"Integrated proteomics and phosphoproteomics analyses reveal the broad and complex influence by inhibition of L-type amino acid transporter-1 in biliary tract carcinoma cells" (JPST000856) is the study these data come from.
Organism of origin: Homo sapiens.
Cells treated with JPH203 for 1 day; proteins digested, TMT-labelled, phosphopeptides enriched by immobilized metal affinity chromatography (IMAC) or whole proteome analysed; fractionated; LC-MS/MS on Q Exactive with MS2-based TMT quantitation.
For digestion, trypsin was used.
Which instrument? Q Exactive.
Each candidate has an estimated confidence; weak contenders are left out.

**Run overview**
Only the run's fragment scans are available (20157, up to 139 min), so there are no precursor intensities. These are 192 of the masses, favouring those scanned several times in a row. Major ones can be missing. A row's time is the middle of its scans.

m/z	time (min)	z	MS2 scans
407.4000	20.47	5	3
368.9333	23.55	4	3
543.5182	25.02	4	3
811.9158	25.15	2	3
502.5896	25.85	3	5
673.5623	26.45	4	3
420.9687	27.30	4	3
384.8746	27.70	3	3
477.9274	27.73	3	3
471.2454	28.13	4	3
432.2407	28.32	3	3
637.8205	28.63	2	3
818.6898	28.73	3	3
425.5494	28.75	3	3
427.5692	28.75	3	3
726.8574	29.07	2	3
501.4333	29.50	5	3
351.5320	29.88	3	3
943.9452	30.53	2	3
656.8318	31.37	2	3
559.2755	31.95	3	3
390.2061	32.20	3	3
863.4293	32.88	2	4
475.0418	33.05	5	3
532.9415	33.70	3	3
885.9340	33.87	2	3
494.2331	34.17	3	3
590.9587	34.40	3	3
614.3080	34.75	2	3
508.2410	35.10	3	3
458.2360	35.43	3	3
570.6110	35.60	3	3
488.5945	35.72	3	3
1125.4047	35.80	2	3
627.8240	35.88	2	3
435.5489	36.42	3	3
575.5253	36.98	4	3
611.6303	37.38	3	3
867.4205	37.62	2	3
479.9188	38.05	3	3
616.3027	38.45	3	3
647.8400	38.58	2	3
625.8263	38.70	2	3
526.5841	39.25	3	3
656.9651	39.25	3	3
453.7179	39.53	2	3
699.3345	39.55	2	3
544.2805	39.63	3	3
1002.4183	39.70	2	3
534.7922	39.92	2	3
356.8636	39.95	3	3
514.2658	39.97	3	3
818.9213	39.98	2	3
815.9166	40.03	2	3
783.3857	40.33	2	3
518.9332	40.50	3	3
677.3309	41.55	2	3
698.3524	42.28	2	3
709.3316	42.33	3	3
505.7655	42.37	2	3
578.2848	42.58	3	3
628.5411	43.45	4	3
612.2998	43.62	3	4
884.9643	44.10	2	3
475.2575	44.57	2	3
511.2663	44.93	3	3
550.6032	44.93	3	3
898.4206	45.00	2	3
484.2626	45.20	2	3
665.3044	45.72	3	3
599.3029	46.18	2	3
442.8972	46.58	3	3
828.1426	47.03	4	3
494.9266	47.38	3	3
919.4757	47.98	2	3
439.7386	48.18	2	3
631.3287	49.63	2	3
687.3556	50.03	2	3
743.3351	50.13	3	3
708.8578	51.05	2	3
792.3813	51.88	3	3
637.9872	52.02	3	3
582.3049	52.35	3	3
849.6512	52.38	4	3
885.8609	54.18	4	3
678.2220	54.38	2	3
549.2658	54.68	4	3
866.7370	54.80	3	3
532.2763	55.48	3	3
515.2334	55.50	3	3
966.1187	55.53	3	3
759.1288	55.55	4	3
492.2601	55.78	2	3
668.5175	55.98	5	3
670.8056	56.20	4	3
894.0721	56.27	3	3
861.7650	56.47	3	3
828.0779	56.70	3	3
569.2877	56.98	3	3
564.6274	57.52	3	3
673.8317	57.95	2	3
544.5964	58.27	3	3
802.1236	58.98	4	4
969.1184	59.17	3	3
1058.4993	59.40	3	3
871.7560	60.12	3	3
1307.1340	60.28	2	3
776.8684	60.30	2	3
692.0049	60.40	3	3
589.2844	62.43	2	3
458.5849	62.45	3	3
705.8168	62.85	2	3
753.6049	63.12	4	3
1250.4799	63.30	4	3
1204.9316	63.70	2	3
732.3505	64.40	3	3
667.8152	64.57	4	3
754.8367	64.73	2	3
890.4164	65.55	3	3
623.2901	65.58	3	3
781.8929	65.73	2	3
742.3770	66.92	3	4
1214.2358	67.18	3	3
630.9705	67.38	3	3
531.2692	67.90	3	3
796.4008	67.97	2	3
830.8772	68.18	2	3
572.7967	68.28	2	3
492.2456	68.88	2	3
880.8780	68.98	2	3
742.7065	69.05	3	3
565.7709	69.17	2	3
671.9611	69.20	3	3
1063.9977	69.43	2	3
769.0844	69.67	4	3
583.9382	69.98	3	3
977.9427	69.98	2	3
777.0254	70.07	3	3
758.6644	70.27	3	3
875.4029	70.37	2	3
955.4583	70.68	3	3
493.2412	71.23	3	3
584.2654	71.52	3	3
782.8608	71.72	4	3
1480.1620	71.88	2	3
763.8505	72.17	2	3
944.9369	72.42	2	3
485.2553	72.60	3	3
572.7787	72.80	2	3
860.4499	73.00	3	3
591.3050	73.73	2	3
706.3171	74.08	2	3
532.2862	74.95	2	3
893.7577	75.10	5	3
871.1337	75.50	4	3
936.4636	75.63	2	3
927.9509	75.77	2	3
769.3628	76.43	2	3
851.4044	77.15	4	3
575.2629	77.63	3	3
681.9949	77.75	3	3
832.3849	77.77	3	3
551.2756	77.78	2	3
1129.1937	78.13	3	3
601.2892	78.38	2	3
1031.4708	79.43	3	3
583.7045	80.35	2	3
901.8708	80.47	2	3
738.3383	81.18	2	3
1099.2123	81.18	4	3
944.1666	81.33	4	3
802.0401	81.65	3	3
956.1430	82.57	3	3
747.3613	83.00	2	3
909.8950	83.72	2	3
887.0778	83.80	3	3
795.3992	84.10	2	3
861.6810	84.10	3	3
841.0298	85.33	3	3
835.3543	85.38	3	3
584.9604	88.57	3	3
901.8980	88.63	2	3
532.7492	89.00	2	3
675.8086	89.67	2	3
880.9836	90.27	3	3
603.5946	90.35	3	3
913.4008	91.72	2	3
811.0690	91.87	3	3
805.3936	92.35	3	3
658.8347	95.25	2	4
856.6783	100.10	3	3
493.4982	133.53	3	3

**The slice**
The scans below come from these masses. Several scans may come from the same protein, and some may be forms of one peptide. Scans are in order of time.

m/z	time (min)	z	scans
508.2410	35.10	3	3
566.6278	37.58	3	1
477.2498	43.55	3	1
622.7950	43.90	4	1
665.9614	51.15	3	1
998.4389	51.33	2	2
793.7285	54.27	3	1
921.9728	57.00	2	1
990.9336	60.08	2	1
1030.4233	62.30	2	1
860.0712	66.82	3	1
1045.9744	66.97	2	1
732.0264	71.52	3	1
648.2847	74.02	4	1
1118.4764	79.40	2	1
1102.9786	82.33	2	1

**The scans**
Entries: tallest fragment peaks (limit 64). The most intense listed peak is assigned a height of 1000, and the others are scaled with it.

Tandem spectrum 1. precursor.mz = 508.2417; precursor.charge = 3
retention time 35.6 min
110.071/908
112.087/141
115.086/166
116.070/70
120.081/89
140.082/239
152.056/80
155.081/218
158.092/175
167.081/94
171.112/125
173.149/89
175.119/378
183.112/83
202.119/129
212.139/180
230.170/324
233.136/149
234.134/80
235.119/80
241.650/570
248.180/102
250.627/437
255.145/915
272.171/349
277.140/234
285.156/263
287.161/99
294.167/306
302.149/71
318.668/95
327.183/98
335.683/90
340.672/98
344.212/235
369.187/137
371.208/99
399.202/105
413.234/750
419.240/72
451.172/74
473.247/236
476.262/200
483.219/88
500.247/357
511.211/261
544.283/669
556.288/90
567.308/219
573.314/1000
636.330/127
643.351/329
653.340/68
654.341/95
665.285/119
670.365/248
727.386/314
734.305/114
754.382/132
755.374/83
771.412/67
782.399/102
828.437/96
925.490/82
Shortlist:
1. (tmt)-NS(ph)PGSQVASNPR [highly likely, 90%]
Protein: 5'-3' exoribonuclease 2 (XRN2, Q9H0D6)
Labelled peaks: 112.087 -> imm R-NH3 | 158.092 -> y1-NH3 | 175.119 -> y1 | 230.170 -> cleaved tag | 255.145 -> y2-NH3 | 272.171 -> y2 | 344.212 -> b1 | 369.187 -> y3-NH3 | 413.234 -> b2-H3PO4 | 473.247 -> y4 | 483.219 -> a2 | 511.211 -> b2 | 544.283 -> y5 | 567.308 -> b4-H3PO4 | 643.351 -> y6 | 654.341 -> b5-H3PO4 | 665.285 -> b4 | 734.305 -> b5-H2O | 754.382 -> y7-NH3 | 771.412 -> y7 | 782.399 -> b6-H3PO4

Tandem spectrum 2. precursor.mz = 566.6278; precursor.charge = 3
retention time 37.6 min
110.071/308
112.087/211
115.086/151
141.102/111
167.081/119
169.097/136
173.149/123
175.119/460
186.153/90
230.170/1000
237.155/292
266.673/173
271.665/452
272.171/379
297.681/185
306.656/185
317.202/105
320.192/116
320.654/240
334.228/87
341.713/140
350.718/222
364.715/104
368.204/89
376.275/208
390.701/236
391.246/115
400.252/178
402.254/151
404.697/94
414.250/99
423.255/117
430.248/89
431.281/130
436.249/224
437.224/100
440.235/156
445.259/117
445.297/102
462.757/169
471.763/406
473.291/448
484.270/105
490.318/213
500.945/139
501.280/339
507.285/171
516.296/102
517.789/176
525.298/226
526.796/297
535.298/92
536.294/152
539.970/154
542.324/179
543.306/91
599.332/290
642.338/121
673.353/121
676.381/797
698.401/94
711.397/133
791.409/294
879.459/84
Shortlist:
1. (tmt)-SRS(ph)PAVN(deam)GENK(tmt) [highly likely, 90%]
Protein: Inactive histone-lysine N-methyltransferase 2E (KMT2E, Q8IZD2)
Labelled peaks: 112.087 -> imm R-NH3 | 230.170 -> cleaved tag | 237.155 -> b2²⁺ | 271.665 -> b3-H3PO4²⁺ | 317.202 -> b1 | 320.192 -> b4-H3PO4²⁺ | 320.654 -> b3²⁺ | 376.275 -> y1 | 404.697 -> b5²⁺ | 437.224 -> y6-NH3²⁺ | 462.757 -> b7-H3PO4²⁺ | 473.291 -> y2-NH3 | 490.318 -> y2 | 542.324 -> b3-H3PO4 | 676.381 -> y4 | 791.409 -> y5

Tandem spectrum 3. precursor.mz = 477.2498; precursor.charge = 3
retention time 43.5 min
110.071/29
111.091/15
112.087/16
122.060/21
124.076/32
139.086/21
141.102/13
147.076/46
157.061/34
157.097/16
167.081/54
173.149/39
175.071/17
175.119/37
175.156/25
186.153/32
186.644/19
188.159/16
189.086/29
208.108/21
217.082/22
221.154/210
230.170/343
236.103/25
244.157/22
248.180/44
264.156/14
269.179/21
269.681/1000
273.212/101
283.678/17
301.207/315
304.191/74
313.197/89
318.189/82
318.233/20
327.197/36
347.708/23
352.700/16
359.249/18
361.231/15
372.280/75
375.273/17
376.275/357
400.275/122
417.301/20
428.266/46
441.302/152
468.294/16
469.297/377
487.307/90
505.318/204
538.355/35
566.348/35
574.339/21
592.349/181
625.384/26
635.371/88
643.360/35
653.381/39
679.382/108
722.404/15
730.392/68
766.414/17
Shortlist:
1. (tmt)-AVS(ph)PSSSEK(tmt) [almost certain, 99%]
Protein: Nucleolar protein 8 (NOL8, Q76FK4)
Labelled peaks: 147.076 -> int(SS-CO) | 157.061 -> int(SS-H2O) | 175.071 -> int(SS) | 189.086 -> int(SE-CO) | 217.082 -> int(SE) | 230.170 -> cleaved tag | 244.157 -> y2-H2O²⁺ | 273.212 -> a1 | 301.207 -> b1 | 359.249 -> y1-NH3 | 372.280 -> a2 | 376.275 -> y1 | 400.275 -> b2 | 469.297 -> b3-H3PO4 | 487.307 -> y2-H2O | 505.318 -> y2 | 566.348 -> b4-H3PO4 | 574.339 -> y3-H2O | 592.349 -> y3 | 653.381 -> b5-H3PO4 | 679.382 -> y4 | 766.414 -> y5

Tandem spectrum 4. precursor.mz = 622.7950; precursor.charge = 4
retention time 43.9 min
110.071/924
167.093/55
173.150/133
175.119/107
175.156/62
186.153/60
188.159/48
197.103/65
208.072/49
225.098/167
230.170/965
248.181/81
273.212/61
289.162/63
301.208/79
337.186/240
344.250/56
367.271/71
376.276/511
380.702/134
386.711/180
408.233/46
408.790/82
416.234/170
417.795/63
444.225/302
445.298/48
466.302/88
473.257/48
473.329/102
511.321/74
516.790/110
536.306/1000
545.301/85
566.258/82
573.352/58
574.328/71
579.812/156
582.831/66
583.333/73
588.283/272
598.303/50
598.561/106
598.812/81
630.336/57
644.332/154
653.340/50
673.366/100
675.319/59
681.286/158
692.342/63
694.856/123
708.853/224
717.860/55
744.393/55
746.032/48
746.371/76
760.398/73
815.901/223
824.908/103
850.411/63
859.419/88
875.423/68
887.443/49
Shortlist:
1. (tmt)-ADGDSK(tmt)GS(ph)EEVDSHC(cam)K(tmt) [almost certain, 99%]
Protein: Ribosomal biogenesis protein LAS1L (LAS1L, Q9Y4W2)
Labelled peaks: 110.071 -> imm H | 197.103 -> int(SH-CO) | 225.098 -> int(SH) | 230.170 -> cleaved tag | 273.212 -> a1 | 301.208 -> b1 | 337.186 -> y3²⁺ | 376.276 -> y1 | 380.702 -> y4²⁺ | 416.234 -> b2 | 445.298 -> int(SK(tmt)) | 473.257 -> b3 | 516.790 -> b6²⁺ | 536.306 -> y2 | 545.301 -> b7²⁺ | 579.812 -> b8-H3PO4²⁺ | 588.283 -> b4 | 598.303 -> prec-H3PO4⁴⁺ | 644.332 -> b9-H3PO4²⁺ | 673.366 -> y3 | 675.319 -> b5 | 708.853 -> b10-H3PO4²⁺ | 760.398 -> y4 | 815.901 -> b12-H3PO4²⁺ | 859.419 -> b13-H3PO4²⁺ | 875.423 -> y5

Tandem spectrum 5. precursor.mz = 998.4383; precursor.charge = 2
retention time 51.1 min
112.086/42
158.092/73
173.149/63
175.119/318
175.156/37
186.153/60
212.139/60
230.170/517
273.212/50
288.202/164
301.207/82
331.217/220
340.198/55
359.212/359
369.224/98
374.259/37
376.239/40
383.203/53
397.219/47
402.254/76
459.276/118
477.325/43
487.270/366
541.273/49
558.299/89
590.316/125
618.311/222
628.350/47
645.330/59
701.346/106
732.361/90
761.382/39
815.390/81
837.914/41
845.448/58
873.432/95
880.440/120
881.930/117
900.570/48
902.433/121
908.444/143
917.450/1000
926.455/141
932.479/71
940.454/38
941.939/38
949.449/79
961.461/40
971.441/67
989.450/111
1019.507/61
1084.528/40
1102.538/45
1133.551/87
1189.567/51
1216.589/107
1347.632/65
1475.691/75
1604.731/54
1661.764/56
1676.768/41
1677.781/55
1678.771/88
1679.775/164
Shortlist:
1. (tmt)-EQMM(ox)NSSISSGSGS(ph)LR [about even, 60%]
2. (tmt)-EQMM(ox)NSSISSGS(ph)GSLR [less likely, 30%]
The site of the modification is ambiguous.
Protein: Disks large homolog 1 (DLG1, Q12959)
Labelled peaks (top candidate): 112.086 -> imm R-NH3 | 158.092 -> y1-NH3 | 175.119 -> y1 | 230.170 -> cleaved tag | 288.202 -> y2 | 331.217 -> a1 | 359.212 -> b1 | 459.276 -> a2 | 487.270 -> b2 | 558.299 -> y6-H3PO4 | 590.316 -> a3 | 618.311 -> b3 | 645.330 -> y7-H3PO4 | 701.346 -> b4-CH4SO | 732.361 -> y8-H3PO4 | 815.390 -> b5-CH4SO | 845.448 -> y9-H3PO4 | 932.479 -> y10-H3PO4 | 949.449 -> prec-H3PO4²⁺ | 989.450 -> b7-CH4SO | 1019.507 -> y11-H3PO4 | 1102.538 -> b8-CH4SO | 1133.551 -> y12-H3PO4 | 1189.567 -> b9-CH4SO

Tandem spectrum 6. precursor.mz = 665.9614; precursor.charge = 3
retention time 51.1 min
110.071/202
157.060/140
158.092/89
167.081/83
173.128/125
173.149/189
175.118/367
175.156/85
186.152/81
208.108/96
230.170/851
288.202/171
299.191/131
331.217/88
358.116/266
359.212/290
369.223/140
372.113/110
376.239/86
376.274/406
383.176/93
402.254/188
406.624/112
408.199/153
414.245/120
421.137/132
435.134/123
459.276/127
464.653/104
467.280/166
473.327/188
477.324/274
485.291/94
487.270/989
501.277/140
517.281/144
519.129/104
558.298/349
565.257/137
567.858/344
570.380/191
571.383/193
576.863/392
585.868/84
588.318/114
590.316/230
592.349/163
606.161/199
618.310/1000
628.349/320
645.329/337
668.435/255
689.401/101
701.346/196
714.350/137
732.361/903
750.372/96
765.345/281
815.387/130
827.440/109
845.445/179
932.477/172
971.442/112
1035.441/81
Shortlist:
1. (tmt)-EQMM(ox)NSSISSGSGS(ph)LR [highly likely, 90%]
2. (tmt)-EQMM(ox)NSSISSGS(ph)GSLR [less likely, 10%]
The site of the modification is ambiguous.
Protein: Disks large homolog 1 (DLG1, Q12959)
Labelled peaks (top candidate): 158.092 -> y1-NH3 | 175.118 -> y1 | 230.170 -> cleaved tag | 288.202 -> y2 | 331.217 -> a1 | 359.212 -> b1 | 414.245 -> y4-H3PO4 | 459.276 -> a2 | 487.270 -> b2 | 501.277 -> y5-H3PO4 | 558.298 -> y6-H3PO4 | 590.316 -> a3 | 618.310 -> b3 | 645.329 -> y7-H3PO4 | 701.346 -> b4-CH4SO | 732.361 -> y8-H3PO4 | 765.345 -> b4 | 815.387 -> b5-CH4SO | 845.445 -> y9-H3PO4 | 932.477 -> y10-H3PO4 | 1035.441 -> b7-H2O

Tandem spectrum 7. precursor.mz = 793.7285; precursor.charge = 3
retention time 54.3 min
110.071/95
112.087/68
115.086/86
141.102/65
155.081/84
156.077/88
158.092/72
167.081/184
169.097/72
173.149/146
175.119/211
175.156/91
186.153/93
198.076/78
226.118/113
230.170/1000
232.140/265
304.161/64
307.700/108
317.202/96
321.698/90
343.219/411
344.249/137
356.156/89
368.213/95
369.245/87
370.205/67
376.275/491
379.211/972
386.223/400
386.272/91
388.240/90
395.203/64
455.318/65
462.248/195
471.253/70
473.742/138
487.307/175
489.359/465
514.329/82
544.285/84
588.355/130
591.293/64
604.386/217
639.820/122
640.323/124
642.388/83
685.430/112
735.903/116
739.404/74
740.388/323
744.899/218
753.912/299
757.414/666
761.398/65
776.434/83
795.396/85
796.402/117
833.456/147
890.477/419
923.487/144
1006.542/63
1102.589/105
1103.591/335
Shortlist:
1. (tmt)-RQQDPS(ph)PGSNLGGGDDLK(tmt) [highly likely, 90%]
2. (tmt)-RQQDPSPGS(ph)NLGGGDDLK(tmt) [less likely, 5%]
The site of the modification is ambiguous.
Protein: Isoform 2 of Core-binding factor subunit beta (CBFB, Q13951-2)
Labelled peaks (top candidate): 112.087 -> imm R-NH3 | 155.081 -> int(PG) | 230.170 -> cleaved tag | 321.698 -> b3²⁺ | 356.156 -> int(PGSN) | 370.205 -> b4-H2O²⁺ | 376.275 -> y1 | 379.211 -> b4²⁺ | 386.272 -> b1 | 462.248 -> b6-H3PO4²⁺ | 489.359 -> y2 | 514.329 -> b2 | 604.386 -> y3 | 639.820 -> b10-H3PO4²⁺ | 640.323 -> b10-H3PO4²⁺ isotope | 642.388 -> b3 | 739.404 -> b4-H2O | 740.388 -> b4-NH3 | 757.414 -> b4 | 776.434 -> y5 | 833.456 -> y6 | 890.477 -> y7 | 923.487 -> b6-H3PO4

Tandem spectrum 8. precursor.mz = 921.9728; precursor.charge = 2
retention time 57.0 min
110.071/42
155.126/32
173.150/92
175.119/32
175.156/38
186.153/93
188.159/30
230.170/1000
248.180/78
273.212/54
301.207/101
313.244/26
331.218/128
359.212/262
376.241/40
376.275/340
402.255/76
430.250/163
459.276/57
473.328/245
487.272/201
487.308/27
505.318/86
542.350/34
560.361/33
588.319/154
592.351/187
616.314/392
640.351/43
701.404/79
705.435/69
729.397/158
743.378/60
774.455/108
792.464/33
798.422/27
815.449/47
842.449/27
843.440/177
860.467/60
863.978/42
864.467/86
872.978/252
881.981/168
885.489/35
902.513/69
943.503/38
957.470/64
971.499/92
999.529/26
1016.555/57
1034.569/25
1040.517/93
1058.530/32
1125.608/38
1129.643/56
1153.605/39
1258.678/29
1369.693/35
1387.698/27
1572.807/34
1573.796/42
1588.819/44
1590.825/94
Shortlist:
1. (tmt)-EQELNQS(ph)ISEK(tmt) [highly likely, 90%]
Protein: Thyroid receptor-interacting protein 11 (TRIP11, Q15643)
Labelled peaks: 230.170 -> cleaved tag | 331.218 -> a1 | 359.212 -> b1 | 376.275 -> y1 | 459.276 -> a2 | 487.272 -> b2 | 487.308 -> y2-H2O | 505.318 -> y2 | 588.319 -> a3 | 592.351 -> y3 | 616.314 -> b3 | 701.404 -> a4 | 705.435 -> y4 | 729.397 -> b4 | 774.455 -> y5-H3PO4 | 815.449 -> a5 | 843.440 -> b5 | 872.978 -> prec-H3PO4²⁺ | 902.513 -> y6-H3PO4 | 943.503 -> a6 | 971.499 -> b6 | 1016.555 -> y7-H3PO4 | 1040.517 -> b7-H3PO4 | 1129.643 -> y8-H3PO4 | 1153.605 -> b8-H3PO4 | 1258.678 -> y9-H3PO4

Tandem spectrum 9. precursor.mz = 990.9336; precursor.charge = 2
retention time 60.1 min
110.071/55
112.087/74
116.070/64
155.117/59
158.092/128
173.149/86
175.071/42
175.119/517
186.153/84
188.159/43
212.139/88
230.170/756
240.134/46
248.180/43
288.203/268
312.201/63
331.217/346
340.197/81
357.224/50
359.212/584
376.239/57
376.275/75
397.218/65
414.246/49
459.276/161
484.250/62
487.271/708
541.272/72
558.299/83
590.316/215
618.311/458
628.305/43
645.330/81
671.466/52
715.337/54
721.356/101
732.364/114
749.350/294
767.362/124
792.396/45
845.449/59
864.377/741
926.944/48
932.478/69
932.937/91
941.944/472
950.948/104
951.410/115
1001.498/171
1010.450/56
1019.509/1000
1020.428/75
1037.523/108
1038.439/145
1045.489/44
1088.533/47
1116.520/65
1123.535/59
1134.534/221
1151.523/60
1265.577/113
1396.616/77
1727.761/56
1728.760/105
Against scan 6, the neutral mass is about 15.01 Da lighter. Shared peaks include scan 6's b1, b2, b3, y1 and y2.
Shortlist:
1. (tmt)-EQMMN(deam)S(ph)SISSGSGSLR [more likely than not, 75%]
2. (tmt)-EQMMNSSISSGSGS(ph)LR as its M+1 isotope [less likely, 10%]
Protein: Disks large homolog 1 (DLG1, Q12959)
Labelled peaks (top candidate): 112.087 -> imm R-NH3 | 158.092 -> y1-NH3 | 175.071 -> int(SS) | 175.119 -> y1 | 230.170 -> cleaved tag | 288.203 -> y2 | 331.217 -> a1 | 357.224 -> y3-H2O | 359.212 -> b1 | 414.246 -> y4-H2O | 459.276 -> a2 | 487.271 -> b2 | 558.299 -> y6-H2O | 590.316 -> a3 | 618.311 -> b3 | 645.330 -> y7-H2O | 721.356 -> a4 | 732.364 -> y8-H2O | 749.350 -> b4 | 845.449 -> y9-H2O | 864.377 -> b5 | 932.478 -> y10-H2O | 941.944 -> prec-H3PO4²⁺ | 1019.509 -> y11-H3PO4 | 1020.428 -> b7-H3PO4 | 1134.534 -> y12-H3PO4 | 1265.577 -> y13-H3PO4 | 1396.616 -> y14-H3PO4

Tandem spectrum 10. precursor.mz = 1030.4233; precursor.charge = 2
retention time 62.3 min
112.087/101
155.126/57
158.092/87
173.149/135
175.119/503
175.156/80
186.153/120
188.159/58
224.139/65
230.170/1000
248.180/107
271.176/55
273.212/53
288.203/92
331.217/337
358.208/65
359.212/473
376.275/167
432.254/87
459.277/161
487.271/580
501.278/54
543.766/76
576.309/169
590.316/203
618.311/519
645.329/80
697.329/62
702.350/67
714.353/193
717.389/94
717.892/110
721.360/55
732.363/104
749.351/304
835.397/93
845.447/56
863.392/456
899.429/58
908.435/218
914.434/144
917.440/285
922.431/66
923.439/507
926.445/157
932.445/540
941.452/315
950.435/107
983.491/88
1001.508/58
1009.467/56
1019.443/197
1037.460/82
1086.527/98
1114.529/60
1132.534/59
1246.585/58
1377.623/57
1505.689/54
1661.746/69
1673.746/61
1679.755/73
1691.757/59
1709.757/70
Relative to scan 6, this peptide measures about 63.97 Da heavier. Recurring here: scan 6's b1, b2, b3, y1 and y2.
Shortlist:
1. (tmt)-EQMMNSS(ph)ISS(ph)GSGSLR [more likely than not, 75%]
2. (tmt)-EQMMNSS(ph)ISSGS(ph)GSLR [less likely, 10%]
3. (tmt)-EQMMNSS(ph)IS(ph)SGSGSLR [less likely, 5%]
The site of the modification is ambiguous.
Protein: Disks large homolog 1 (DLG1, Q12959)
Labelled peaks (top candidate): 112.087 -> imm R-NH3 | 158.092 -> y1-NH3 | 175.119 -> y1 | 230.170 -> cleaved tag | 271.176 -> y2-NH3 | 288.203 -> y2 | 331.217 -> a1 | 358.208 -> y3-NH3 | 359.212 -> b1 | 432.254 -> y4 | 459.277 -> a2 | 487.271 -> b2 | 501.278 -> y5-H2O | 576.309 -> y6 | 590.316 -> a3 | 618.311 -> b3 | 645.329 -> y7-H3PO4 | 721.360 -> a4 | 732.363 -> y8-H3PO4 | 749.351 -> b4 | 835.397 -> a5 | 845.447 -> y9-H3PO4 | 863.392 -> b5 | 1019.443 -> b7-H3PO4 | 1132.534 -> b8-H3PO4

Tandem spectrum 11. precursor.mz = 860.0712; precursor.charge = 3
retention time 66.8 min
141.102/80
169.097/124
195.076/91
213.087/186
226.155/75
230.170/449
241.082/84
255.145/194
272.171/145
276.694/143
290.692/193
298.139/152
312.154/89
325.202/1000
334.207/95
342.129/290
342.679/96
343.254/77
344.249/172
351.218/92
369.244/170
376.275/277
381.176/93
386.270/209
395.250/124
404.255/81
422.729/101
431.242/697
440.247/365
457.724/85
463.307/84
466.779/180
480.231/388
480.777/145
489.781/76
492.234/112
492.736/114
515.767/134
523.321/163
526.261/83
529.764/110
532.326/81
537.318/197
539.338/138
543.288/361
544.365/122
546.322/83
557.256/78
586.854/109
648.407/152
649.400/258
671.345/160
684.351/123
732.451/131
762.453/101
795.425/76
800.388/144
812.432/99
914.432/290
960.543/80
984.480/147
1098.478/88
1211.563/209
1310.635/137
Shortlist:
1. (tmt)-THTDTES(ph)EASILGDSGEYK(tmt) [highly likely, 85%]
2. (tmt)-THTDTESEAS(ph)ILGDSGEYK(tmt) [less likely, 5%]
The site of the modification is ambiguous.
Protein: Peptidyl-tRNA hydrolase 2, mitochondrial (PTRH2, Q9Y3E5)
Labelled peaks (top candidate): 230.170 -> cleaved tag | 342.679 -> b4²⁺ | 376.275 -> y1 | 457.724 -> b6²⁺ | 492.234 -> b7-H3PO4²⁺ | 492.736 -> b7-H3PO4²⁺ isotope | 539.338 -> y2 | 684.351 -> b4 | 812.432 -> y5 | 914.432 -> b6 | 984.480 -> y7

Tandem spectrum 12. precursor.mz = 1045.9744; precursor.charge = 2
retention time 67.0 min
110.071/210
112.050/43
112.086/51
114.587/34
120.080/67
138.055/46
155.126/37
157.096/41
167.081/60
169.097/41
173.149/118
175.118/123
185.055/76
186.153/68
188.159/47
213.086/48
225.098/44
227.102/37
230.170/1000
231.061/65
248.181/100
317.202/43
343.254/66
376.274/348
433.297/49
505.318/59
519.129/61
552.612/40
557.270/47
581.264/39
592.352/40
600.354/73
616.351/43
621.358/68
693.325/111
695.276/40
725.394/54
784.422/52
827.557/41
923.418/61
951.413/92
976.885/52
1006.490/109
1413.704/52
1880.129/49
Shortlist:
1. (tmt)-SSSSDEEY(ph)IYMNK(tmt) [almost certain, 98%]
Protein: Actin filament-associated protein 1-like 2 (AFAP1L2, Q8N4X5)
Labelled peaks: 230.170 -> cleaved tag | 317.202 -> b1 | 376.274 -> y1 | 621.358 -> y3 | 693.325 -> b5 | 784.422 -> y4 | 923.418 -> a7 | 951.413 -> b7

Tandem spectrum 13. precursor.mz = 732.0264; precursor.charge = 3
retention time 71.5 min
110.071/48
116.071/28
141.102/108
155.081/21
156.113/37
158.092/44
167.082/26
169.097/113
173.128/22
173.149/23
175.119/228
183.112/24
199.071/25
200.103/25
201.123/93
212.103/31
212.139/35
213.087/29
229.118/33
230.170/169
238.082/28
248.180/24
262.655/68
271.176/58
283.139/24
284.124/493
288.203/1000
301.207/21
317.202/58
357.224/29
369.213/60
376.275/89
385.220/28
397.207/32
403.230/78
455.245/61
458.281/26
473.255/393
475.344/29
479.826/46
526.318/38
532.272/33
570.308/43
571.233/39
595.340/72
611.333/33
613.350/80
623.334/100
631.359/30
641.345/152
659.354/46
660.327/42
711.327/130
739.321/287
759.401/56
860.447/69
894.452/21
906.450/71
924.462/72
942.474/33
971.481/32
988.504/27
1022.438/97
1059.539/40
Shortlist:
1. (tmt)-SSS(ph)PAPADIAQTVQEDLR [more likely than not, 75%]
2. (tmt)-SS(ph)SPAPADIAQTVQEDLR [less likely, 20%]
The site of the modification is ambiguous.
Protein: Ras GTPase-activating protein-binding protein 1 (G3BP1, Q13283)
Labelled peaks (top candidate): 141.102 -> int(PA-CO) | 158.092 -> y1-NH3 | 169.097 -> int(PA) | 173.128 -> int(TV-CO) | 175.119 -> y1 | 183.112 -> int(TV-H2O) | 200.103 -> int(AQ) | 201.123 -> int(TV) | 229.118 -> int(DI) | 230.170 -> cleaved tag | 271.176 -> y2-NH3 | 284.124 -> int(PAD) | 288.203 -> y2 | 317.202 -> b1 | 385.220 -> y3-H2O | 397.207 -> int(PADI) | 403.230 -> y3 | 473.255 -> b3-H3PO4 | 532.272 -> y4 | 570.308 -> b4-H3PO4 | 571.233 -> b3 | 641.345 -> b5-H3PO4 | 660.327 -> y5 | 711.327 -> a5 | 739.321 -> b5 | 759.401 -> y6 | 860.447 -> y7 | 924.462 -> b8-H3PO4 | 971.481 -> y8-NH3 | 988.504 -> y8 | 1022.438 -> b8 | 1059.539 -> y9

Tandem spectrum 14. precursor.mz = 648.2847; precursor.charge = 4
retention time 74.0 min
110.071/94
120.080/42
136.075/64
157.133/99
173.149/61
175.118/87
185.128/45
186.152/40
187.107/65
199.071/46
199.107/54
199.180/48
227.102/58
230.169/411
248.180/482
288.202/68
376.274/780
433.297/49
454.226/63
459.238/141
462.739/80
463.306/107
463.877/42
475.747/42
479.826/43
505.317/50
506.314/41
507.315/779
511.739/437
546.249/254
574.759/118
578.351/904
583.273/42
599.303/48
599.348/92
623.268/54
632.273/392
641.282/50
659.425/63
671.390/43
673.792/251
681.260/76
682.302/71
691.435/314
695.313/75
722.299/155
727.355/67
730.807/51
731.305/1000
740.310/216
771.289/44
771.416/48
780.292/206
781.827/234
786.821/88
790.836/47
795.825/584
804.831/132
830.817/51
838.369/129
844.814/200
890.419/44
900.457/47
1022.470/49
Shortlist:
1. (tmt)-NDREYDS(ph)GDT(ph)DEIIAMK(tmt) [almost certain, 99%]
Protein: Nucleolar protein 8 (NOL8, Q76FK4)
Labelled peaks: 136.075 -> imm Y | 157.133 -> int(IA-CO) | 185.128 -> int(IA) | 230.169 -> cleaved tag | 376.274 -> y1 | 454.226 -> b5²⁺ | 459.238 -> b2 | 507.315 -> y2 | 511.739 -> b6²⁺ | 546.249 -> b7-H3PO4²⁺ | 574.759 -> b8-H3PO4²⁺ | 578.351 -> y3 | 632.273 -> b9-H3PO4²⁺ | 681.260 -> b9²⁺ | 691.435 -> y4 | 727.355 -> b4-NH3 | 780.292 -> b11-H3PO4²⁺ | 844.814 -> b12-H3PO4²⁺ | 890.419 -> b5-NH3 | 1022.470 -> b6

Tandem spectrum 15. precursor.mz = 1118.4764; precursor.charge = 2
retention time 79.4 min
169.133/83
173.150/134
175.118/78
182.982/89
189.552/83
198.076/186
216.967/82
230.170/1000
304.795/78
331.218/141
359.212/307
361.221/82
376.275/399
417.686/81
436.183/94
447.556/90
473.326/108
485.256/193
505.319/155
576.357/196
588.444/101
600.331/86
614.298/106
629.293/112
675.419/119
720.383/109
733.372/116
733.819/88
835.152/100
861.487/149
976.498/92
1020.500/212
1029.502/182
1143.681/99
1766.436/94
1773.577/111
Shortlist:
1. (tmt)-EGS(ph)EFS(ph)FSDGEVAEK(tmt) [about even, 50%]
2. (tmt)-EGS(ph)EFSFS(ph)DGEVAEK(tmt) [about even, 45%]
The site of the modification is ambiguous.
Protein: Serine/threonine-protein kinase RIO2 (RIOK2, Q9BVS4)
Labelled peaks (top candidate): 230.170 -> cleaved tag | 331.218 -> a1 | 359.212 -> b1 | 376.275 -> y1 | 485.256 -> b3-H3PO4 | 505.319 -> y2 | 576.357 -> y3 | 614.298 -> b4-H3PO4 | 675.419 -> y4 | 861.487 -> y6 | 976.498 -> y7

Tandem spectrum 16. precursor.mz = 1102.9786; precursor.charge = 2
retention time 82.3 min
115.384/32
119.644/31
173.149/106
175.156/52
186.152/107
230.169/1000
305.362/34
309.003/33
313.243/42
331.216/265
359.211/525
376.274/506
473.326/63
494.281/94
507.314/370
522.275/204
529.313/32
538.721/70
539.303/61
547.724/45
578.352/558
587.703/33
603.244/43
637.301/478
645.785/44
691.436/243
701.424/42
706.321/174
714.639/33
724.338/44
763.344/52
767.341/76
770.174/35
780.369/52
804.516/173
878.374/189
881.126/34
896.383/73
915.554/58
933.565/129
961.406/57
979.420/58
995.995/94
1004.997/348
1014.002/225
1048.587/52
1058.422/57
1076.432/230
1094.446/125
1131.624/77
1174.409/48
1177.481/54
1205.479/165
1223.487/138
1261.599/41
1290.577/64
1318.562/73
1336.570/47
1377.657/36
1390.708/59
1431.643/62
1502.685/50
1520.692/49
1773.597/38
Against scan 14, the neutral mass is about 385.17 Da lighter. The peaks in common include that scan's y1, y2, y3 and y4. Moved by the same mass: that scan's b6 to 637.301 (b3 here).
Shortlist:
1. (tmt)-EYDS(ph)GDT(ph)DEIIAMK(tmt) [almost certain, 99%]
Protein: Nucleolar protein 8 (NOL8, Q76FK4)
Labelled peaks: 230.169 -> cleaved tag | 331.216 -> a1 | 359.211 -> b1 | 376.274 -> y1 | 494.281 -> a2 | 507.314 -> y2 | 522.275 -> b2 | 578.352 -> y3 | 637.301 -> b3 | 691.436 -> y4 | 706.321 -> b4-H3PO4 | 763.344 -> b5-H3PO4 | 804.516 -> y5 | 878.374 -> b6-H3PO4 | 915.554 -> y6-H2O | 933.565 -> y6 | 1048.587 -> y7 | 1131.624 -> y8-H3PO4 | 1174.409 -> b8-H3PO4

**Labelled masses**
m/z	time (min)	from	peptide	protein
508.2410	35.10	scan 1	(tmt)-NS(ph)PGSQVASNPR	XRN2
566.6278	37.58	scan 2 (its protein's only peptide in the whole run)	(tmt)-SRS(ph)PAVN(deam)GENK(tmt)	KMT2E (rests on one peptide)
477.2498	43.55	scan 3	(tmt)-AVS(ph)PSSSEK(tmt)	NOL8
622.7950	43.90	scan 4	(tmt)-ADGDSK(tmt)GS(ph)EEVDSHC(cam)K(tmt)	LAS1L
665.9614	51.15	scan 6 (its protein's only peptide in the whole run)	(tmt)-EQMM(ox)NSSISSGSGS(ph)LR (site uncertain)	DLG1 (rests on one peptide)
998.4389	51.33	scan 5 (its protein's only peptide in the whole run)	(tmt)-EQMM(ox)NSSISSGSGS(ph)LR (site uncertain)	DLG1 (rests on one peptide)
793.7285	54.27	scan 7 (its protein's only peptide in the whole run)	(tmt)-RQQDPS(ph)PGSNLGGGDDLK(tmt) (site uncertain)	CBFB (rests on one peptide)
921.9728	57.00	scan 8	(tmt)-EQELNQS(ph)ISEK(tmt)	TRIP11
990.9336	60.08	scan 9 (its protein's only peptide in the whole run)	(tmt)-EQMMN(deam)S(ph)SISSGSGSLR (modification uncertain)	DLG1 (rests on one peptide)
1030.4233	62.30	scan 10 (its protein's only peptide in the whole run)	(tmt)-EQMMNSS(ph)ISS(ph)GSGSLR (site uncertain)	DLG1 (rests on one peptide)
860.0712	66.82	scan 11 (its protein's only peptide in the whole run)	(tmt)-THTDTES(ph)EASILGDSGEYK(tmt) (site uncertain)	PTRH2 (rests on one peptide)
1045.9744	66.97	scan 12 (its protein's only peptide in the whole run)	(tmt)-SSSSDEEY(ph)IYMNK(tmt)	AFAP1L2 (rests on one peptide)
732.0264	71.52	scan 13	(tmt)-SSS(ph)PAPADIAQTVQEDLR (site uncertain)	G3BP1
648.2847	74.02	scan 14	(tmt)-NDREYDS(ph)GDT(ph)DEIIAMK(tmt)	NOL8
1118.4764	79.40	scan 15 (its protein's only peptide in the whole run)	(tmt)-EGS(ph)EFS(ph)FSDGEVAEK(tmt) (site uncertain)	RIOK2 (rests on one peptide)
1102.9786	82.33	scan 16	(tmt)-EYDS(ph)GDT(ph)DEIIAMK(tmt)	NOL8

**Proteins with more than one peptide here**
- Scans 3, 14 and 16: 3 peptides of Nucleolar protein 8 (NOL8, Q76FK4). These scans cover residues 372-388 and 658-666 of its 1167 residues.